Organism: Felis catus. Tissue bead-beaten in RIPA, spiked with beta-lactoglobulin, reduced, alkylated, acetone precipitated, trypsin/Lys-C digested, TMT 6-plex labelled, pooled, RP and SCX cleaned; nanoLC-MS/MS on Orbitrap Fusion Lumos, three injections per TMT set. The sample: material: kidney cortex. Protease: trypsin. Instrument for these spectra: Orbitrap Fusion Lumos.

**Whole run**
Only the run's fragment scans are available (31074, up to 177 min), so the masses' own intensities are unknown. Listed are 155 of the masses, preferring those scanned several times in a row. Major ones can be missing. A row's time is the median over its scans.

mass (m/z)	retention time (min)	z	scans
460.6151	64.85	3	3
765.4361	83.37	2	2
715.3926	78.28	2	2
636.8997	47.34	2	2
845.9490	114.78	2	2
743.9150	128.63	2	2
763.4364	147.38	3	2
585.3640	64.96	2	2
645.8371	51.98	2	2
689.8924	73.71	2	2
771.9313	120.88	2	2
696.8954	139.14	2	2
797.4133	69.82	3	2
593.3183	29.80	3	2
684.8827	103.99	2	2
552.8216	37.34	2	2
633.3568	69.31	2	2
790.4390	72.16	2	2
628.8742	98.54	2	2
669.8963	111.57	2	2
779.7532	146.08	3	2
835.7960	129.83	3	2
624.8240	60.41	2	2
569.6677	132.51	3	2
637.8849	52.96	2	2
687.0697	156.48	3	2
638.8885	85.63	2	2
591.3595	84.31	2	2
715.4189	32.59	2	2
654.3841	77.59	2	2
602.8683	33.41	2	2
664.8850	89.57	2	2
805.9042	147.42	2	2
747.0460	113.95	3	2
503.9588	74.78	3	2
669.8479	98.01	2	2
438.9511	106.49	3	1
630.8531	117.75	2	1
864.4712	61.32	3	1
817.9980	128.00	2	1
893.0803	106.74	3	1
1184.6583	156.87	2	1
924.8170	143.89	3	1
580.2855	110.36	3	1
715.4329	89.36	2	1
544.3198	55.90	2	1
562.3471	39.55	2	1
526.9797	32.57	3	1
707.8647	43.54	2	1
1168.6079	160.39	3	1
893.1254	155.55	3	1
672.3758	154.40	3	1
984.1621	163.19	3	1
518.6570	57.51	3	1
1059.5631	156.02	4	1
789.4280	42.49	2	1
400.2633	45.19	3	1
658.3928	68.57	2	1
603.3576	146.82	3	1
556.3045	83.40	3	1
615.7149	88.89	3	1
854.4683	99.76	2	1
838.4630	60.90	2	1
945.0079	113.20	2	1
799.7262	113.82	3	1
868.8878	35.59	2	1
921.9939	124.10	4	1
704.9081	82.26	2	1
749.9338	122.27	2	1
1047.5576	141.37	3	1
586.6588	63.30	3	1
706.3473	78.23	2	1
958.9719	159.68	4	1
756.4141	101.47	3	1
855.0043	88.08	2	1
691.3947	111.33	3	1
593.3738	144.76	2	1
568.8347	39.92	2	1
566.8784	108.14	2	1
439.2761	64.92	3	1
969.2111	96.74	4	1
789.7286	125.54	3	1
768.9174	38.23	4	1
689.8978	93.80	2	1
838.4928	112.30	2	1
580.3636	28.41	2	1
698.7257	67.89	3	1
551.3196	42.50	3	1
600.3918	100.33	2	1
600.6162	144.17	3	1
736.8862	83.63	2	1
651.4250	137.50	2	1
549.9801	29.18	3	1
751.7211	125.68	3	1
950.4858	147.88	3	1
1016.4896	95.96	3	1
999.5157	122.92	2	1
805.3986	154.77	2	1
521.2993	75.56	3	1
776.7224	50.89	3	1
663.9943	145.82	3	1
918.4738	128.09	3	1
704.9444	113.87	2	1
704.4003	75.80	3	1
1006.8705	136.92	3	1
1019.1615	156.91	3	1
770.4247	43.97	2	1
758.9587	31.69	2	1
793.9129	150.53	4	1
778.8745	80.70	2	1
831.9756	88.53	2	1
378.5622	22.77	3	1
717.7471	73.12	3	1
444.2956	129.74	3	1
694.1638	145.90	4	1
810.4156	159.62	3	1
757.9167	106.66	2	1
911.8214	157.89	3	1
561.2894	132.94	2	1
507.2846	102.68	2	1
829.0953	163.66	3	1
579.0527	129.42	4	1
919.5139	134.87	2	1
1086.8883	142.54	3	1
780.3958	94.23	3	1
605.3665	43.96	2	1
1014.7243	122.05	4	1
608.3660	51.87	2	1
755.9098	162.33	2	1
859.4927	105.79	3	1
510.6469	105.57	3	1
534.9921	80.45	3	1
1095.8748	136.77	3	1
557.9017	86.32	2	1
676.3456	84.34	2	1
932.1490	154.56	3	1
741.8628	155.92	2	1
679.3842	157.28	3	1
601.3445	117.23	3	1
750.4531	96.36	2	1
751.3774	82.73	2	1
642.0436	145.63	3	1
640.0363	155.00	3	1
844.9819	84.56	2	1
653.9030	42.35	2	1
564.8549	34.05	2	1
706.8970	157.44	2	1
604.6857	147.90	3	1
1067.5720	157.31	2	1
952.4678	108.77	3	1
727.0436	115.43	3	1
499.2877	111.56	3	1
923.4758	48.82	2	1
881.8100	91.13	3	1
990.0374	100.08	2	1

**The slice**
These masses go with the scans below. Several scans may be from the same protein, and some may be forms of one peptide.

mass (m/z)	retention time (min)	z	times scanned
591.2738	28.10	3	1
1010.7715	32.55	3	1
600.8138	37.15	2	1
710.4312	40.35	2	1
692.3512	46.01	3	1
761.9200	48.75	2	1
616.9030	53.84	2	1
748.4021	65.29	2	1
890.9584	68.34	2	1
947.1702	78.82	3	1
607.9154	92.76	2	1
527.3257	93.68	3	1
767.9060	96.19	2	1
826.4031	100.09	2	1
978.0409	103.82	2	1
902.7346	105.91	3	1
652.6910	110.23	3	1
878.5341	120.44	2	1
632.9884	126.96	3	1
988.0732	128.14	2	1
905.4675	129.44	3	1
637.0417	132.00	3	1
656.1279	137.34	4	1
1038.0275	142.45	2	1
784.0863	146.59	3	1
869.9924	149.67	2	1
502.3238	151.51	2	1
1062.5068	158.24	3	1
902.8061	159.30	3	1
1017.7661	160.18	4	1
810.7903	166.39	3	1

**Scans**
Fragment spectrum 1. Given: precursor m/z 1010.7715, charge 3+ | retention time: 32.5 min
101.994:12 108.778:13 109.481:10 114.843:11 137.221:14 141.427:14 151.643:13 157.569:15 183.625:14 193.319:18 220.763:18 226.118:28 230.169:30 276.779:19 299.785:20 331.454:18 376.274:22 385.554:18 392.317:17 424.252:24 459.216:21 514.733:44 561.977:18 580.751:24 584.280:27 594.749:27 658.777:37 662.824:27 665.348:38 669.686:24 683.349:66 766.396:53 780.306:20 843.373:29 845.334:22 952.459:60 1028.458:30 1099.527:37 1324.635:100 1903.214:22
Peak annotations: 376.274: y1; 665.348: y3; 766.396: y4; 952.459: y6; 1099.527: y7; 1324.635: y10; 662.824: y10^2; 424.252: b2; 584.280: b3; 683.349: b4; 843.373: b5; 1028.458: b7; 514.733: b7^2; 594.749: b8^2; 658.777: b9^2; 780.306: b11-H2O^2; 226.118: internal PGA; 230.169: intact tag
Best candidate: [TMT6plex]-GHC[Carbamidomethyl]VC[Carbamidomethyl]GQC[Carbamidomethyl]QC[Carbamidomethyl]TEPGAFGETC[Carbamidomethyl]EK[TMT6plex] [high, 99%]
Source protein: Integrin beta (ITGB5, A0ABI7ZKX3)

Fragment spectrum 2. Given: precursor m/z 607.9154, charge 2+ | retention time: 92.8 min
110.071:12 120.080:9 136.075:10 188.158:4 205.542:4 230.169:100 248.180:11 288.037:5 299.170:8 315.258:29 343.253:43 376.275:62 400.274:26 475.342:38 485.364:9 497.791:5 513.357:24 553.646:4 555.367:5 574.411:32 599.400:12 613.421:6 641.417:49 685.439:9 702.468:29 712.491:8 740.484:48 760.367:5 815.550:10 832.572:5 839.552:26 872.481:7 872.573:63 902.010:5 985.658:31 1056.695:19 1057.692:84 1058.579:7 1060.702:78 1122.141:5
Peak annotations: 376.275: y1; 475.342: y2; 574.411: y3; 702.468: y4; 815.550: y5; 872.573: y6; 343.253: b1; 400.274: b2; 513.357: b3; 641.417: b4; 740.484: b5; 839.552: b6; 685.439: y4-NH3; 315.258: a1; 485.364: a3; 613.421: a4; 712.491: a5; 599.400: parent-NH3^2; 299.170: internal GLQ; 230.169: intact tag
Best candidate: [TMT6plex]-LGLQVVK[TMT6plex] [high, 99%]
Source protein: Dimethylargininase (DDAH1, A0ABI7YPM5)

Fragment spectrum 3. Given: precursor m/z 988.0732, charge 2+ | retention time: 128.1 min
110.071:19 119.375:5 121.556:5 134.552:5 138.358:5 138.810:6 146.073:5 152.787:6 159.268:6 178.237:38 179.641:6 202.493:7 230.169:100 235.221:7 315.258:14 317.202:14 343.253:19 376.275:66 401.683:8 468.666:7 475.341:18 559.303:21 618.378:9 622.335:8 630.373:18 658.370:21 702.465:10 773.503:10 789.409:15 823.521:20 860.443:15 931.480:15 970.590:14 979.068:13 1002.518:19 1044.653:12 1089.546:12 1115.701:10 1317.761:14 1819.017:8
Peak annotations: 376.275: y1; 475.341: y2; 702.465: y4; 773.503: y5; 1044.653: y8; 1115.701: y9; 1317.761: y11; 317.202: b1; 559.303: b3; 658.370: b4; 789.409: b5; 860.443: b6; 931.480: b7; 1002.518: b8; 1089.546: b9; 630.373: a4; 979.068: parent-H2O^2; 230.169: intact tag
Best candidate: [TMT6plex]-SQNVMAAASIANIVK[TMT6plex] [high, 99%]
Source protein: T-complex protein 1 subunit alpha (TCP1, A0ABI7Z4U7)

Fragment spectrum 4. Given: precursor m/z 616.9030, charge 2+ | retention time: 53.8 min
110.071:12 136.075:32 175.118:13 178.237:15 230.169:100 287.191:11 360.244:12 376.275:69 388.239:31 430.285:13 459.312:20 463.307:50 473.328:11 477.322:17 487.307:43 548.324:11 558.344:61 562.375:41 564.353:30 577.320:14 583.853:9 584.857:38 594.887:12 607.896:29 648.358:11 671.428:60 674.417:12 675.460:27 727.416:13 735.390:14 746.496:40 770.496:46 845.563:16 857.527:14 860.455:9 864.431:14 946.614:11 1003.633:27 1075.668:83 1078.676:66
Peak annotations: 376.275: y1; 463.307: y2; 562.375: y3; 675.460: y4; 746.496: y5; 845.563: y6; 946.614: y7; 287.191: b1; 388.239: b2; 487.307: b3; 558.344: b4; 671.428: b5; 770.496: b6; 857.527: b7; 360.244: a2; 459.312: a3; 607.896: parent-H2O^2; 230.169: intact tag
Best candidate: [TMT6plex]-GTVALVSK[TMT6plex] [high, 99%]
Source protein: GrpE protein homolog (GRPEL1, A0ABI7ZW97)

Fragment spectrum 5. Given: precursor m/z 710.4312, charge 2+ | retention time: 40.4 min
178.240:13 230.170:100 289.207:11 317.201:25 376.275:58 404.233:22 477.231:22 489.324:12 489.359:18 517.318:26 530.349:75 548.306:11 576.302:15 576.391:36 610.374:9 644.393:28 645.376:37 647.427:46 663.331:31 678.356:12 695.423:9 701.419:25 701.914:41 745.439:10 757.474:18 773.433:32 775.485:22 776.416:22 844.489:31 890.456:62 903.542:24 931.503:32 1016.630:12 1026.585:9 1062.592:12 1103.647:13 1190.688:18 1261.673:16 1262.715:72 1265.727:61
Peak annotations: nothing assigned
Best candidate: unassigned
Several fragments fit a peptide of similar m/z: [TMT6plex]-SC[Carbamidomethyl]VSLNPGK[TMT6plex], charge 2, m/z 710.41; its peaks: 376.275: y1; 477.231: b2; 530.349: y3; 576.302: b3; 644.393: y4; 663.331: b4; 757.474: y5; 776.416: b5; 890.456: b6

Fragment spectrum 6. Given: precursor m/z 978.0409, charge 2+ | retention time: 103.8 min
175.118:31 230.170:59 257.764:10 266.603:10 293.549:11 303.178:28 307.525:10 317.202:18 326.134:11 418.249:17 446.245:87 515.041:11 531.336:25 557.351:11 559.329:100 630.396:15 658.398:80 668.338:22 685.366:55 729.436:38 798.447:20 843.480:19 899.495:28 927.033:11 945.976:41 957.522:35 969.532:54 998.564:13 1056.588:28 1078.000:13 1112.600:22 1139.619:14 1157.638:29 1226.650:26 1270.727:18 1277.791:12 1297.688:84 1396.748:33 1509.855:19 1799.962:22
Peak annotations: 175.118: y1; 303.178: y2; 685.366: y6; 798.447: y7; 899.495: y8; 998.564: y9; 1112.600: y10; 1226.650: y11; 1297.688: y12; 1396.748: y13; 317.202: b1; 446.245: b2; 559.329: b3; 658.398: b4; 729.436: b5; 843.480: b6; 957.522: b7; 1056.588: b8; 1157.638: b9; 1270.727: b10; 668.338: y6-NH3; 1139.619: b9-H2O; 418.249: a2; 531.336: a3; 969.532: parent-NH3^2; 230.170: intact tag
Best candidate: [TMT6plex]-SELVANNVTLPVGEQR [high, 99%]
Source protein: Thymopoietin (TMPO, A0ABI7Z6B9)

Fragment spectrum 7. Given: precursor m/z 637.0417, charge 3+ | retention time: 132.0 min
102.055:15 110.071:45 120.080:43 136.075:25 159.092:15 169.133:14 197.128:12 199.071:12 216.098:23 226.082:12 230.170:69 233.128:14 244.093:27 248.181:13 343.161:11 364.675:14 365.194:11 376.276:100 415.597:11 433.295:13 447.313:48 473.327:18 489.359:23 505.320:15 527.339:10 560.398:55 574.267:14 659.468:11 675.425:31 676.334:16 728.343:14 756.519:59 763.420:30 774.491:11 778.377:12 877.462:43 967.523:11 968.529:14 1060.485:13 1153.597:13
Peak annotations: nothing assigned
Best candidate: unidentified

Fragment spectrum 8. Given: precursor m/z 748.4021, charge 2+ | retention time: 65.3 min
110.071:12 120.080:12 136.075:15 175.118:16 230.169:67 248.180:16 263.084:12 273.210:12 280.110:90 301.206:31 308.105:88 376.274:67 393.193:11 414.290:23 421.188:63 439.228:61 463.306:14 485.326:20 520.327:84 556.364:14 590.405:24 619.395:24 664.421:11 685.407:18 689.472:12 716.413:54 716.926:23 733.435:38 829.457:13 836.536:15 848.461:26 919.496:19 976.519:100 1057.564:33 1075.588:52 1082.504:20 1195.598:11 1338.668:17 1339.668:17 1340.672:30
Peak annotations: 175.118: y1; 439.228: y3; 1082.504: y10; 1195.598: y11; 301.206: b1; 414.290: b2; 485.326: b3; 556.364: b4; 685.407: b5; 829.457: b7; 1057.564: b9; 273.210: a1; 136.075: Imm-Y; 230.169: intact tag
Best candidate: [TMT6plex]-ALAAESGLDTYR [high, 99%]
Source protein: N-acetyl-alpha-glucosaminidase (NAGLU, A0ABI7X4W2)

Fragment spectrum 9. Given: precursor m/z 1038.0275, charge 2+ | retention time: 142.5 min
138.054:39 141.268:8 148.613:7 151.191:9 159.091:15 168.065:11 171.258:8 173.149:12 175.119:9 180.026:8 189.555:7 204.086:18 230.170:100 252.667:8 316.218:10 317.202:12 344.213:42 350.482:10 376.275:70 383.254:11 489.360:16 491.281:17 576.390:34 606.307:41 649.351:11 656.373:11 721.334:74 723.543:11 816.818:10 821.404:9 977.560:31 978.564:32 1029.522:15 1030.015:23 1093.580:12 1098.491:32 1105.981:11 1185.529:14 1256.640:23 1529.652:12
Peak annotations: 376.275: y1; 489.360: y2; 576.390: y3; 977.560: y6; 344.213: b1; 491.281: b2; 606.307: b3; 721.334: b4; 1098.491: b7; 1185.529: b8; 316.218: a1; 159.091: Imm-W; 230.170: intact tag; 978.564: y6 13C
Best candidate: [TMT6plex]-NFDDVYDSWQSIK[TMT6plex] [high, 99%]
Source protein: Alpha-galactosidase (GLA, A0ABI7Y955)

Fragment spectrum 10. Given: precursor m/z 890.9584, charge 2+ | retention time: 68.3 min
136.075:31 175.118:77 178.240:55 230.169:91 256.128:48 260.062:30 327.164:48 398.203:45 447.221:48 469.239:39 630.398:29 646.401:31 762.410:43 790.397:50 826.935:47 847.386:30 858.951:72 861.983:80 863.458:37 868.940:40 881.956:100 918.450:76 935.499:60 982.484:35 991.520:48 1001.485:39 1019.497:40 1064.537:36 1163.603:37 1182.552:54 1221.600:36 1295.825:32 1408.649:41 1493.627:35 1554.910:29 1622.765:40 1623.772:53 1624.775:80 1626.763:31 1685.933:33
Peak annotations: 175.118: y1; 762.410: y6; 863.458: y7; 991.520: y8; 1221.600: y10; 447.221: b2; 790.397: b5; 918.450: b6; 1019.497: b7; 1182.552: b8; 1408.649: b10; 1001.485: b7-H2O; 881.956: parent-H2O^2; 136.075: Imm-Y; 230.169: intact tag
Best candidate: [TMT6plex]-GC[Carbamidomethyl]LTEQTYPEVVR [high, 99%]
Source protein: Serine/threonine-protein phosphatase 2A 56 kDa regulatory subunit (PPP2R5E, A0ABI7ZHD1)

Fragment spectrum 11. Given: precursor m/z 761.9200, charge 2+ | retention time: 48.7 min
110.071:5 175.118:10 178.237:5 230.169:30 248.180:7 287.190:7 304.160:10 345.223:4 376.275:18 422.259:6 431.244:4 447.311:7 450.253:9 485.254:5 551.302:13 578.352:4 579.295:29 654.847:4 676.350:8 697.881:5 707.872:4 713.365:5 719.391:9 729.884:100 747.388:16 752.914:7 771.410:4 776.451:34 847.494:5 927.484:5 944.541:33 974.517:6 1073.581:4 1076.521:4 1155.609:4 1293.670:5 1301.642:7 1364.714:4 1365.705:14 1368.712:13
Peak annotations: 175.118: y1; 304.160: y2; 287.190: b1; 944.541: b7; 752.914: parent-H2O^2; 230.169: intact tag
Best candidate: [TMT6plex]-GPRGLYAFGAER [medium, 75%]
Source protein: NAD(P)H oxidase (H2O2-forming) (DUOX1, A0ABI8A5B5), if the peptide is right

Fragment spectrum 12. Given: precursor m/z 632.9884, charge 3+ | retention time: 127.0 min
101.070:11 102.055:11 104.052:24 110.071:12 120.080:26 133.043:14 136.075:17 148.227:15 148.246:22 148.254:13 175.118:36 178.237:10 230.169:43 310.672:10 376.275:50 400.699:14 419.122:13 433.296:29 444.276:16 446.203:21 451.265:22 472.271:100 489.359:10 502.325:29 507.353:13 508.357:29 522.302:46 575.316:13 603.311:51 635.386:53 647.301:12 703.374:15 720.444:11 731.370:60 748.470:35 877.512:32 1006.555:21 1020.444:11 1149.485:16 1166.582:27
Peak annotations: 175.118: y1; 451.265: y3; 522.302: y4; 635.386: y5; 748.470: y6; 877.512: y7; 1006.555: y8; 1166.582: y9; 472.271: b3; 603.311: b4; 731.370: b5; 1020.444: b7; 1149.485: b8; 444.276: a3; 575.316: a4; 703.374: a5; 419.122: internal C[Carbamidomethyl]EE; 101.070: Imm-Q; 102.055: Imm-E; 104.052: Imm-M; 133.043: Imm-C(cam); 136.075: Imm-Y; 230.169: intact tag
Best candidate: [TMT6plex]-GGQMQC[Carbamidomethyl]EELIAYLR [high, 99%]
Source protein: Integrin subunit alpha V (ITGAV, A0ABI7YCS4)

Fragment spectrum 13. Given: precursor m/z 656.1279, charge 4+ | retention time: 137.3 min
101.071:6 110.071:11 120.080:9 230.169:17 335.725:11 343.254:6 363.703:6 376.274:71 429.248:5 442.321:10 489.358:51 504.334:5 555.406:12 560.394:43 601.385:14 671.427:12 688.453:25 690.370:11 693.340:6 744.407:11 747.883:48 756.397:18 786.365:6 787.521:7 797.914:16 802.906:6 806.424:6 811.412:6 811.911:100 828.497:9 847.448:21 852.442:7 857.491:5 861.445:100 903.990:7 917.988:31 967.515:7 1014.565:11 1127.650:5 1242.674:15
Peak annotations: 376.274: y1; 489.358: y2; 560.394: y3; 688.453: y4; 787.521: y5; 343.254: b1; 442.321: b2; 555.406: b3; 828.497: b6; 1014.565: b8; 1127.650: b9; 1242.674: b10; 690.370: b11^2; 747.883: b12^2; 811.911: b13^2; 861.445: b14^2; 917.988: b15^2; 967.515: b16^2; 671.427: y4-NH3; 802.906: b13-H2O^2; 852.442: b14-H2O^2; 101.071: Imm-Q; 110.071: Imm-H; 230.169: intact tag
Best candidate: [TMT6plex]-IVITGDADIDHDQVLVQAIK[TMT6plex] [high, 99%]
Source protein: Protein 4.1 (EPB41, A0ABI7ZZM5)

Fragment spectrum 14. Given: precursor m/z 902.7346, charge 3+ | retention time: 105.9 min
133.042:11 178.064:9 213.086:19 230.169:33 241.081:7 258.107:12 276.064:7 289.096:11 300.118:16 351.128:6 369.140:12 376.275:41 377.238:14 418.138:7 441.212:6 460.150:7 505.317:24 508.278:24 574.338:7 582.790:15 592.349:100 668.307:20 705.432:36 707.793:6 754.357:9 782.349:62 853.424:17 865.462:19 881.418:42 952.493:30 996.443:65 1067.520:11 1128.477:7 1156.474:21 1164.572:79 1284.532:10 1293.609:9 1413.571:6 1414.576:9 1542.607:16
Peak annotations: 376.275: y1; 505.317: y2; 592.349: y3; 705.432: y4; 865.462: y5; 952.493: y6; 1067.520: y7; 1164.572: y8; 582.790: y8^2; 1293.609: y9; 377.238: b1; 508.278: b2; 668.307: b3; 782.349: b4; 881.418: b5; 996.443: b6; 1156.474: b7; 1284.532: b8; 1413.571: b9; 1542.607: b10; 574.338: y3-H2O; 754.357: a4; 853.424: a5; 1128.477: a7; 213.086: internal PD; 258.107: internal QE; 276.064: internal DC[Carbamidomethyl]; 289.096: internal C[Carbamidomethyl]Q; 300.118: internal PDS; 418.138: internal C[Carbamidomethyl]QE; 460.150: internal PDSC[Carbamidomethyl]; 133.042: Imm-C(cam); 230.169: intact tag; 1414.576: b9 13C
Best candidate: [TMT6plex]-FMC[Carbamidomethyl]NVDC[Carbamidomethyl]QEEPDSC[Carbamidomethyl]ISEK[TMT6plex] [high, 99%]
Source protein: Alpha-galactosidase (GLA, A0ABI7Y955)

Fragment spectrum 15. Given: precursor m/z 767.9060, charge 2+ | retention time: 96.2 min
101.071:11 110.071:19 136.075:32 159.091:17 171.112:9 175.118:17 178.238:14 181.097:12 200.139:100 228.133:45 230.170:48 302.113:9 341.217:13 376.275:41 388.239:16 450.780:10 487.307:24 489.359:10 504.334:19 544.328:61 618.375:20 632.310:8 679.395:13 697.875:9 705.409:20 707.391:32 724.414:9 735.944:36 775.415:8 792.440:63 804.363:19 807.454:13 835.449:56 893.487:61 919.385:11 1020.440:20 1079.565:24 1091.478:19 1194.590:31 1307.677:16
Peak annotations: 376.275: y1; 504.334: y2; 618.375: y3; 705.409: y4; 792.440: y5; 893.487: y6; 1079.565: y7; 1194.590: y8; 1307.677: y9; 228.133: b2; 341.217: b3; 487.307: y2-NH3; 775.415: y5-NH3; 200.139: a2; 302.113: internal DW; 101.071: Imm-Q; 159.091: Imm-W; 230.170: intact tag
Best candidate: NILDWTSSNQK[TMT6plex] [high, 99%]
Source protein: Alpha-galactosidase (GLA, A0ABI7Y955)

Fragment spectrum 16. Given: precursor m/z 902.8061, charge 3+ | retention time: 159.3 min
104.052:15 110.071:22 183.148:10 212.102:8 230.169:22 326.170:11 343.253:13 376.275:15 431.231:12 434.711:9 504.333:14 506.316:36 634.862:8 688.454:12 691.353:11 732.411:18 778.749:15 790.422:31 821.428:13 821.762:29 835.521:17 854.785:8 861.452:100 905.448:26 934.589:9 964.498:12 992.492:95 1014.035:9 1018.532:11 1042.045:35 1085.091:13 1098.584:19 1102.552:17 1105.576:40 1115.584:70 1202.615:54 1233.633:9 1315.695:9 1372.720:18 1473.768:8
Peak annotations: 691.353: y6; 790.422: y7; 905.448: y8; 1018.532: y9; 1115.584: y10; 1202.615: y11; 1315.695: y12; 1372.720: y13; 1473.768: y14; 343.253: b1; 506.316: b2; 732.411: b4; 861.452: b5; 992.492: b6; 1105.576: b7; 1233.633: b8; 964.498: a6; 326.170: internal PID; 104.052: Imm-M; 230.169: intact tag
Best candidate: [TMT6plex]-IYPEEMIQTGISPIDVMNSIAR [high, 99%]
Source protein: Vacuolar proton pump subunit B (ATP6V1B1, A0ABI7XNK7)

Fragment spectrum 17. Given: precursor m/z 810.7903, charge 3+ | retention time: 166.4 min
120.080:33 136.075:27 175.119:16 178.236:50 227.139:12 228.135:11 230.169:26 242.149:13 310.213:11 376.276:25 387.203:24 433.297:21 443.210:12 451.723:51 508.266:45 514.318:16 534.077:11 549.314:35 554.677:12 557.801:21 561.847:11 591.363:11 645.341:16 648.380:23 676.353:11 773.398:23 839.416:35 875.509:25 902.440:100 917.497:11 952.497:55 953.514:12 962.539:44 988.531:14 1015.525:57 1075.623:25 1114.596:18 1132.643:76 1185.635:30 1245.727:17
Peak annotations: 175.119: y1; 549.314: y5; 648.380: y6; 875.509: y8; 962.539: y9; 1075.623: y10; 1132.643: y11; 1245.727: y12; 645.341: b4; 773.398: b5; 902.440: b6; 1015.525: b7; 1114.596: b8; 1185.635: b9; 228.135: internal NL; 242.149: internal ALG; 120.080: Imm-F; 230.169: intact tag
Best candidate: [TMT6plex]-VDSNQELVALGLSNLVGGIFR [high, 99%]
Source protein: Solute carrier family 26 member 6 (A0ABI8ACV7)

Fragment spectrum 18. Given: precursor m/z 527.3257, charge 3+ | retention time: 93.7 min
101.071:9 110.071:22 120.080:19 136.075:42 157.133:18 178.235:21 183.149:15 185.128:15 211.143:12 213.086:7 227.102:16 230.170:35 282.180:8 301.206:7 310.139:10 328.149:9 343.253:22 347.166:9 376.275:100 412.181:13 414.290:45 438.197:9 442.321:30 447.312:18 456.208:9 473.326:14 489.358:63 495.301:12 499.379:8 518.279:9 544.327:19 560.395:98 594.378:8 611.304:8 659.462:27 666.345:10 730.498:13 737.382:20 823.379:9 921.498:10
Peak annotations: 376.275: y1; 489.358: y2; 560.395: y3; 659.462: y4; 730.498: y5; 185.128: b2; 282.180: b3; 921.498: b9; 157.133: a2; 183.149: internal PI-CO; 211.143: internal PI; 227.102: internal PE; 310.139: internal PET-H2O; 328.149: internal PET; 456.208: internal PETQ; 666.345: internal PIPETQ; 101.071: Imm-Q; 230.170: intact tag
Best candidate: LAPIPETQAVAIK[TMT6plex] [high, 99%]
Source protein: Podocalyxin (PODXL, A0ABI7WQR9)

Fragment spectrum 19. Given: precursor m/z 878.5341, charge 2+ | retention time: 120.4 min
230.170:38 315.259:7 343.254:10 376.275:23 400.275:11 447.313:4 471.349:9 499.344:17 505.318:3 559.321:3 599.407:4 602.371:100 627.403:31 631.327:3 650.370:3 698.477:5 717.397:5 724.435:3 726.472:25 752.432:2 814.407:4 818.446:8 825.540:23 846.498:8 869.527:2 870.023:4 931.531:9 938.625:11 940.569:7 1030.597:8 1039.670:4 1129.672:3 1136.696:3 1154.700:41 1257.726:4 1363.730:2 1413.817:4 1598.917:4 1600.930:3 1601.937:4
Peak annotations: 376.275: y1; 505.318: y2; 602.371: y3; 717.397: y4; 818.446: y5; 931.531: y6; 1030.597: y7; 1129.672: y8; 1257.726: y9; 1413.817: y11; 343.254: b1; 400.275: b2; 499.344: b3; 627.403: b4; 726.472: b5; 825.540: b6; 938.625: b7; 1039.670: b8; 1154.700: b9; 1136.696: b9-H2O; 315.259: a1; 471.349: a3; 599.407: a4; 698.477: a5; 869.527: parent-H2O^2; 870.023: parent-NH3^2; 230.170: intact tag
Best candidate: [TMT6plex]-LGVQVVITDPEK[TMT6plex] [high, 99%]
Source protein: T-complex protein 1 subunit alpha (TCP1, A0ABI7Z4U7)

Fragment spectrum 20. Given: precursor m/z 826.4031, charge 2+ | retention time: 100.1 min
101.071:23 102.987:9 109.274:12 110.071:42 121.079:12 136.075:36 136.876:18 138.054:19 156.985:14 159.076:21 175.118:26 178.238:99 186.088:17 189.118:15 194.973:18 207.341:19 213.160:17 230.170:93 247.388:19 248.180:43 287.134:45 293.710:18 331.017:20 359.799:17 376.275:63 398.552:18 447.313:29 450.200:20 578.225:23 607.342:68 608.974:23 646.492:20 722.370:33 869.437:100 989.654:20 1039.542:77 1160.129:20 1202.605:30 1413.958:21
Peak annotations: 376.275: y1; 447.313: y2; 607.342: y3; 722.370: y4; 869.437: y5; 1039.542: y7; 1202.605: y8; 159.076: b2; 287.134: b3; 450.200: b4; 186.088: internal GQ; 101.071: Imm-Q; 136.075: Imm-Y; 230.170: intact tag
Best candidate: TGQYYGIFDC[Carbamidomethyl]AK[TMT6plex] [high, 99%]
Source protein: EF-hand domain-containing protein (SLC25A24, A0ABI7Y9C3)

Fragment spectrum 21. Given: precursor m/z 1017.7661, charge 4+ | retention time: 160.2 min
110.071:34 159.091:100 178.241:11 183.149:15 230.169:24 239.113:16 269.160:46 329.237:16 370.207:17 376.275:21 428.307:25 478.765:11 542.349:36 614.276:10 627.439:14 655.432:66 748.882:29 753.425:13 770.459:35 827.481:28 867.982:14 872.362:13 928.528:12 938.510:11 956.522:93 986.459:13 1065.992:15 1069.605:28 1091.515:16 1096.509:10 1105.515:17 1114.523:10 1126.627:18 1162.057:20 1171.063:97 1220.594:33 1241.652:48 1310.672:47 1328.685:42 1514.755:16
Peak annotations: 269.160: y2; 370.207: y3; 614.276: y5; 872.362: y7; 1065.992: y16^2; 1171.063: y18^2; 1220.594: y19^2; 329.237: b1; 428.307: b2; 542.349: b3; 655.432: b4; 770.459: b5; 827.481: b6; 956.522: b7; 1069.605: b8; 1126.627: b9; 1241.652: b10; 1328.685: b11; 1514.755: b12; 1162.057: y18-H2O^2; 753.425: b5-NH3; 938.510: b7-H2O; 1310.672: b11-H2O; 627.439: a4; 928.528: a7; 239.113: internal TH; 110.071: Imm-H; 159.091: Imm-W; 230.169: intact tag
Best candidate: [TMT6plex]-VVNLN[Deamidated]GELGDSWIVPLDNLTK[TMT6plex]DDLDEEEDTHL selected as M+1 [fairly high, 90%]
Source protein: Podocalyxin (PODXL, A0ABI7WQR9)

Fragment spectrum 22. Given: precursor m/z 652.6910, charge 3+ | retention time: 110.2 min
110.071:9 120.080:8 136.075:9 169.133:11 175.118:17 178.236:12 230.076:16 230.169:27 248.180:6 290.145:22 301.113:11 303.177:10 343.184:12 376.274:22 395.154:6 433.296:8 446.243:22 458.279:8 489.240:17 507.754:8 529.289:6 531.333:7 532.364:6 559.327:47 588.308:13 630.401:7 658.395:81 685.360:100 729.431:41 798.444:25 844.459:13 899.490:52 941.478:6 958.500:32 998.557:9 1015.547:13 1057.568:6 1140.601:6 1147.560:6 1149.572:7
Compared with scan 6, the neutral mass is about 0.98 Da heavier. Shared peaks include that scan's b4, b5, y1, y2, y6, y7, y8 and y9. Shifted by that mass: that scan's b6 to 844.459, b7 to 958.500, b8 to 1057.568.
Peak annotations: 175.118: y1; 303.177: y2; 489.240: y4; 588.308: y5; 685.360: y6; 343.184: y6^2; 798.444: y7; 899.490: y8; 998.557: y9; 446.243: b2; 559.327: b3; 658.395: b4; 729.431: b5; 844.459: b6; 958.500: b7; 1057.568: b8; 941.478: b7-NH3; 1140.601: b9-H2O; 531.333: a3; 630.401: a4; 230.076: internal N[Deamidated]N; 301.113: internal AN[Deamidated]N; 230.169: intact tag
Best candidate: [TMT6plex]-SELVAN[Deamidated]NVTLPVGEQR [fairly high, 95%]
Source protein: Thymopoietin (TMPO, A0ABI7Z6B9)

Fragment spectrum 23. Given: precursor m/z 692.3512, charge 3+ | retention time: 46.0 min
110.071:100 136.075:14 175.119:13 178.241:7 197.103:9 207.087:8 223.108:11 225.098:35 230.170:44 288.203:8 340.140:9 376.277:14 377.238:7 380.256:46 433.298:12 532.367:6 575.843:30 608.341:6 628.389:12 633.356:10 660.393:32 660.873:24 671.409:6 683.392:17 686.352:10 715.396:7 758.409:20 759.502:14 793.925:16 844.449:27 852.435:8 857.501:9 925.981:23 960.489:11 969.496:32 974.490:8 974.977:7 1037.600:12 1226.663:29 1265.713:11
Peak annotations: 175.119: y1; 759.502: y4; 380.256: y4^2; 1037.600: y6; 575.843: y7^2; 1265.713: y8; 633.356: y8^2; 758.409: y10^2; 793.925: y11^2; 844.449: y12^2; 925.981: y13^2; 969.496: y14^2; 225.098: b2; 857.501: y5-NH3; 960.489: y14-H2O^2; 207.087: b2-H2O; 197.103: a2; 686.352: parent-H2O^3; 110.071: Imm-H; 136.075: Imm-Y; 230.170: intact tag
Best candidate: HSYTASYDIYDLNK[TMT6plex]R [high, 99%]
Source protein: Dipeptidyl peptidase 4 (DPP4, Q9N2I7)

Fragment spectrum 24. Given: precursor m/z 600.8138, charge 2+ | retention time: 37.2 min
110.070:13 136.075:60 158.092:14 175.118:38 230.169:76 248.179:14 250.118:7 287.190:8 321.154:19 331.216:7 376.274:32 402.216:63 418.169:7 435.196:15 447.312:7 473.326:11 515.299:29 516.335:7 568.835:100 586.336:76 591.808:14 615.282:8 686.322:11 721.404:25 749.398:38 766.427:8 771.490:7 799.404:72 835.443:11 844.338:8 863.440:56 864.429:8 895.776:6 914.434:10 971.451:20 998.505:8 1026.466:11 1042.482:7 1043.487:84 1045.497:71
Peak annotations: 175.118: y1; 615.282: y4; 686.322: y5; 799.404: y6; 914.434: y7; 287.190: b1; 402.216: b2; 515.299: b3; 586.336: b4; 749.398: b5; 863.440: b6; 158.092: y1-NH3; 321.154: y2-NH3; 435.196: y3-NH3; 721.404: a5; 835.443: a6; 591.808: parent-H2O^2; 136.075: Imm-Y; 230.169: intact tag
Best candidate: [TMT6plex]-GDLAYNYR [high, 99%]
Source protein: protein disulfide-isomerase (TMX3, A0ABI7X3V7)

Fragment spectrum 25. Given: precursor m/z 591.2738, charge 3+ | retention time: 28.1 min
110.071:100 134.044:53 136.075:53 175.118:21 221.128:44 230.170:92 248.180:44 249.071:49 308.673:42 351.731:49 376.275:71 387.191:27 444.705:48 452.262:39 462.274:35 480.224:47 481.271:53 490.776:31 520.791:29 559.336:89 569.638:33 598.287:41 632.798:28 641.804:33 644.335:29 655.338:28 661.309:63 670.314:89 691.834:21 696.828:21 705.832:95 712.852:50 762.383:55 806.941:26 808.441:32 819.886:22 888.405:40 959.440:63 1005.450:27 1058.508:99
Peak annotations: 134.044: y1; 249.071: y2; 481.271: b3; 644.335: b4; 387.191: b5^2; 888.405: b6; 444.705: b6^2; 959.440: b7; 480.224: b7^2; 1058.508: b8; 598.287: b9^2; 641.804: b10^2; 670.314: b11^2; 705.832: b12^2; 819.886: b14^2; 632.798: b10-H2O^2; 661.309: b11-H2O^2; 696.828: b12-H2O^2; 110.071: Imm-H; 136.075: Imm-Y; 230.170: intact tag
Best candidate: [TMT6plex]-HGGYEDAVHSGALDD [high, 99%]
Source protein: T-complex protein 1 subunit alpha (TCP1, A0ABI7Z4U7)

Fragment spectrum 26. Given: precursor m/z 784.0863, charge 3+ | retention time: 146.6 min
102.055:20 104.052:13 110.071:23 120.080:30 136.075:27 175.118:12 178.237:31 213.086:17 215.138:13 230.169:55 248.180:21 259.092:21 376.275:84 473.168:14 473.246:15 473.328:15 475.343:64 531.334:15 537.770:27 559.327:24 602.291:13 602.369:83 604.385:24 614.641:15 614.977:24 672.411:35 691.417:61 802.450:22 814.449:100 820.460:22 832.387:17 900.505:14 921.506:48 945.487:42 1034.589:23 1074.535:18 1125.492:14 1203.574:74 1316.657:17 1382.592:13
Peak annotations: 376.275: y1; 475.343: y2; 604.385: y3; 691.417: y4; 820.460: y5; 921.506: y6; 1034.589: y7; 531.334: b3; 602.369: b4; 814.449: b6; 945.487: b7; 1074.535: b8; 1203.574: b9; 1316.657: b10; 802.450: y5-H2O; 213.086: internal PD; 215.138: internal LT; 259.092: internal EE; 473.168: internal PDME; 102.055: Imm-E; 104.052: Imm-M; 230.169: intact tag
Best candidate: [TMT6plex]-ITSAPDMEEILTESEVK[TMT6plex] [high, 99%]
Source protein: Translin associated factor X (TSNAX, A0ABI7XEE0)

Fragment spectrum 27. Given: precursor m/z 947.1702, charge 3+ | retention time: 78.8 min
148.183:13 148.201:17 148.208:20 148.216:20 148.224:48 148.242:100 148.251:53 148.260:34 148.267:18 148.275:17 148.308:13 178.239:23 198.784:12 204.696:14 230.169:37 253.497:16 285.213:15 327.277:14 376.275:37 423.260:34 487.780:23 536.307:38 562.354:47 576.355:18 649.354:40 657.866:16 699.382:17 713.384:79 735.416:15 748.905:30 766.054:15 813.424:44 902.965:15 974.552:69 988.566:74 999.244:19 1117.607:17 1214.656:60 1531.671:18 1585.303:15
Peak annotations: 376.275: y1; 562.354: y2; 988.566: y6; 1117.607: y7; 1214.656: y8; 423.260: b3^2; 974.552: b4; 487.780: b4^2; 536.307: b5^2; 649.354: b7^2; 713.384: b8^2; 748.905: b9^2; 813.424: b10^2; 230.169: intact tag
Best candidate: [TMT6plex]-K[TMT6plex]EEEPPEQAEPEPTEVWK[TMT6plex] [high, 99%]
Source protein: Protein 4.1 (EPB41, A0ABI7ZZM5)

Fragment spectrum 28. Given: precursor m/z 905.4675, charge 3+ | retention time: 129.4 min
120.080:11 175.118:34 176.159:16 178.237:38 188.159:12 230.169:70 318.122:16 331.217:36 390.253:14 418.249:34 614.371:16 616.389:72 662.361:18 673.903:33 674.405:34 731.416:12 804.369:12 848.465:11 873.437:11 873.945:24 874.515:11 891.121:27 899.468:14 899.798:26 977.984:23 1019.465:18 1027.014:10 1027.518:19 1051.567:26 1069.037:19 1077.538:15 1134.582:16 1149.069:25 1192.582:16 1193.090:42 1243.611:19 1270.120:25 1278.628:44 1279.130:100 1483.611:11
Peak annotations: 175.118: y1; 662.361: y5; 874.515: y7; 616.389: y8^2; 673.903: y9^2; 731.416: y10^2; 848.465: y12^2; 1149.069: y17^2; 1192.582: y18^2; 331.217: b1; 418.249: b2; 804.369: b5; 1019.465: b7; 1483.611: b11; 1027.014: b14^2; 1077.538: b15^2; 318.122: y2-NH3; 390.253: a2; 899.468: parent-H2O^3; 120.080: Imm-F; 230.169: intact tag; 674.405: y9^2 13C; 899.798: parent-H2O^3 13C; 1027.518: b14^2 13C; 1193.090: y18^2 13C
Best candidate: [TMT6plex]-TSPC[Carbamidomethyl]ETNFSDDK[TMT6plex]LVTLLC[Carbamidomethyl]R [high, 99%]
Source protein: Podocalyxin (PODXL, A0ABI7WQR9)

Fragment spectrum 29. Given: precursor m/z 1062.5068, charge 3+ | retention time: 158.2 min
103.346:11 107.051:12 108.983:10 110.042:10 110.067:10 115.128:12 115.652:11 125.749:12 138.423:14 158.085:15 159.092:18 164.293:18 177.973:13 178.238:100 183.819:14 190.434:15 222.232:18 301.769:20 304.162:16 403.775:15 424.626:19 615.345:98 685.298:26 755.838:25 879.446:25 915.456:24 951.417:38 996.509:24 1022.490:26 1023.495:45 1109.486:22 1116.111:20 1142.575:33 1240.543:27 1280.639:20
Peak annotations: 304.162: y2; 615.345: y5; 915.456: y8; 1142.575: y10; 951.417: b6; 1109.486: b8; 1240.543: b9; 879.446: y15-NH3^2
Best candidate: [TMT6plex]-SDFEQN[Deamidated]GTMGNVC[Carbamidomethyl]LFLNLANDPTIER [fairly high, 90%]
Source protein: Vacuolar proton pump subunit B (ATP6V1B1, A0ABI7XNK7)

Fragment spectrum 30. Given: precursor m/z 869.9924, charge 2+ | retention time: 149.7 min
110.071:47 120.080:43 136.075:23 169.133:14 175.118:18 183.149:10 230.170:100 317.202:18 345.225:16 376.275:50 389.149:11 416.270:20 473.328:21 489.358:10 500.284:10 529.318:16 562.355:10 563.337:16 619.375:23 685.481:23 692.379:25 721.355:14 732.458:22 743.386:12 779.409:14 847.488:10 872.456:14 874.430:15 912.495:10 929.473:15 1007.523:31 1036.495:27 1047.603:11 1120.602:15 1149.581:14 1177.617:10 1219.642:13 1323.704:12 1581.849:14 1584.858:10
Peak annotations: 376.275: y1; 562.355: y2; 619.375: y3; 732.458: y4; 847.488: y5; 1047.603: y7; 1323.704: y9; 317.202: b1; 416.270: b2; 563.337: b3; 692.379: b4; 779.409: b5; 1007.523: b7; 1120.602: b8; 1177.617: b9; 120.080: Imm-F; 230.170: intact tag
Best candidate: [TMT6plex]-SVFESLDLGWK[TMT6plex] [high, 99%]
Source protein: Vacuolar proton pump subunit B (ATP6V1B1, A0ABI7XNK7)

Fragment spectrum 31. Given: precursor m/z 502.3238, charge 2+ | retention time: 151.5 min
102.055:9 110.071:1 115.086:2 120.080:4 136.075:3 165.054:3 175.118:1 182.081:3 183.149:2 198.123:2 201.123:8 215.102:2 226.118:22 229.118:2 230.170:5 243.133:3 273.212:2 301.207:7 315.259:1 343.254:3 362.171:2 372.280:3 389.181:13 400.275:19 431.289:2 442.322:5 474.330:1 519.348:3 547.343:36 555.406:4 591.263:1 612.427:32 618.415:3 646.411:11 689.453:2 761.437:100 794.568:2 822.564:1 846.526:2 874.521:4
Peak annotations: 182.081: y1; 343.254: b1; 442.322: b2; 555.406: b3; 612.427: b4; 822.564: b6; 315.259: a1; 794.568: a6; 136.075: Imm-Y; 230.170: intact tag
Best candidate: [TMT6plex]-IVLGPIY [medium, 70%]
Source protein: NADH-ubiquinone oxidoreductase chain 4 (MT-ND4, P48916), if the peptide is right

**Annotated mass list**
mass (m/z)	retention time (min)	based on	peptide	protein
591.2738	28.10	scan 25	[TMT6plex]-HGGYEDAVHSGALDD	TCP1
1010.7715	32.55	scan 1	[TMT6plex]-GHC[Carbamidomethyl]VC[Carbamidomethyl]GQC[Carbamidomethyl]QC[Carbamidomethyl]TEPGAFGETC[Carbamidomethyl]EK[TMT6plex]	ITGB5
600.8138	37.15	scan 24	[TMT6plex]-GDLAYNYR	TMX3
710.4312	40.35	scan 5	unknown	-
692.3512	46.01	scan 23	HSYTASYDIYDLNK[TMT6plex]R	DPP4
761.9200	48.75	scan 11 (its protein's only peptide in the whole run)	[TMT6plex]-GPRGLYAFGAER (uncertain)	DUOX1, if the peptide is right (rests on one peptide)
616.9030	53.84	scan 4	[TMT6plex]-GTVALVSK[TMT6plex]	GRPEL1
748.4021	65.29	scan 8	[TMT6plex]-ALAAESGLDTYR	NAGLU
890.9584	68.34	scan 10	[TMT6plex]-GC[Carbamidomethyl]LTEQTYPEVVR	PPP2R5E
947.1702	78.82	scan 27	[TMT6plex]-K[TMT6plex]EEEPPEQAEPEPTEVWK[TMT6plex]	EPB41
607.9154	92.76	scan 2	[TMT6plex]-LGLQVVK[TMT6plex]	DDAH1
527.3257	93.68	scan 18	LAPIPETQAVAIK[TMT6plex]	PODXL
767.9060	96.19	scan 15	NILDWTSSNQK[TMT6plex]	GLA
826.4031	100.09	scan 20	TGQYYGIFDC[Carbamidomethyl]AK[TMT6plex]	SLC25A24
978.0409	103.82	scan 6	[TMT6plex]-SELVANNVTLPVGEQR	TMPO
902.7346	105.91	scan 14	[TMT6plex]-FMC[Carbamidomethyl]NVDC[Carbamidomethyl]QEEPDSC[Carbamidomethyl]ISEK[TMT6plex]	GLA
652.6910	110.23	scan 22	[TMT6plex]-SELVAN[Deamidated]NVTLPVGEQR	TMPO
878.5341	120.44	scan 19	[TMT6plex]-LGVQVVITDPEK[TMT6plex]	TCP1
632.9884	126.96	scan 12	[TMT6plex]-GGQMQC[Carbamidomethyl]EELIAYLR	ITGAV
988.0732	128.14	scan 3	[TMT6plex]-SQNVMAAASIANIVK[TMT6plex]	TCP1
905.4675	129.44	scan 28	[TMT6plex]-TSPC[Carbamidomethyl]ETNFSDDK[TMT6plex]LVTLLC[Carbamidomethyl]R	PODXL
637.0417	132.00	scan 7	unknown	-
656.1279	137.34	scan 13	[TMT6plex]-IVITGDADIDHDQVLVQAIK[TMT6plex]	EPB41
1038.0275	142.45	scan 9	[TMT6plex]-NFDDVYDSWQSIK[TMT6plex]	GLA
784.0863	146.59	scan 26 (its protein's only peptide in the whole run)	[TMT6plex]-ITSAPDMEEILTESEVK[TMT6plex]	TSNAX (rests on one peptide)
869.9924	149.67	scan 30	[TMT6plex]-SVFESLDLGWK[TMT6plex]	ATP6V1B1
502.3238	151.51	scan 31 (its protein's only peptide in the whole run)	[TMT6plex]-IVLGPIY (uncertain)	MT-ND4, if the peptide is right (rests on one peptide)
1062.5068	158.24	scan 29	[TMT6plex]-SDFEQN[Deamidated]GTMGNVC[Carbamidomethyl]LFLNLANDPTIER	ATP6V1B1
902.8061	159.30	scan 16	[TMT6plex]-IYPEEMIQTGISPIDVMNSIAR	ATP6V1B1
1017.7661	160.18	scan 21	[TMT6plex]-VVNLN[Deamidated]GELGDSWIVPLDNLTK[TMT6plex]DDLDEEEDTHL selected as M+1	PODXL
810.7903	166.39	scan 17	[TMT6plex]-VDSNQELVALGLSNLVGGIFR	Solute carrier family 26 member 6 (A0ABI8ACV7)

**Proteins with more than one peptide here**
- Scans 3, 19 and 25: 3 peptides of T-complex protein 1 subunit alpha (TCP1, A0ABI7Z4U7). These scans cover residues 19-33, 262-273 and 556-570 of its 570 residues.
- Scans 9, 14 and 15: 3 peptides of Alpha-galactosidase (GLA, A0ABI7Y955). These scans cover residues 55-72 and 233-256 of its 425 residues.
- Scans 13 and 27: 2 peptides of Protein 4.1 (EPB41, A0ABI7ZZM5). These scans cover residues 598-615 and 823-842 of its 867 residues.
- Scans 16, 29 and 30: 3 peptides of Vacuolar proton pump subunit B (ATP6V1B1, A0ABI7XNK7). These scans cover residues 158-179, 240-265 and 466-476 of its 513 residues.
- Scans 18, 21 and 28: 3 peptides of Podocalyxin (PODXL, A0ABI7WQR9). These scans cover residues 384-402, 419-431 and 547-578 of its 578 residues.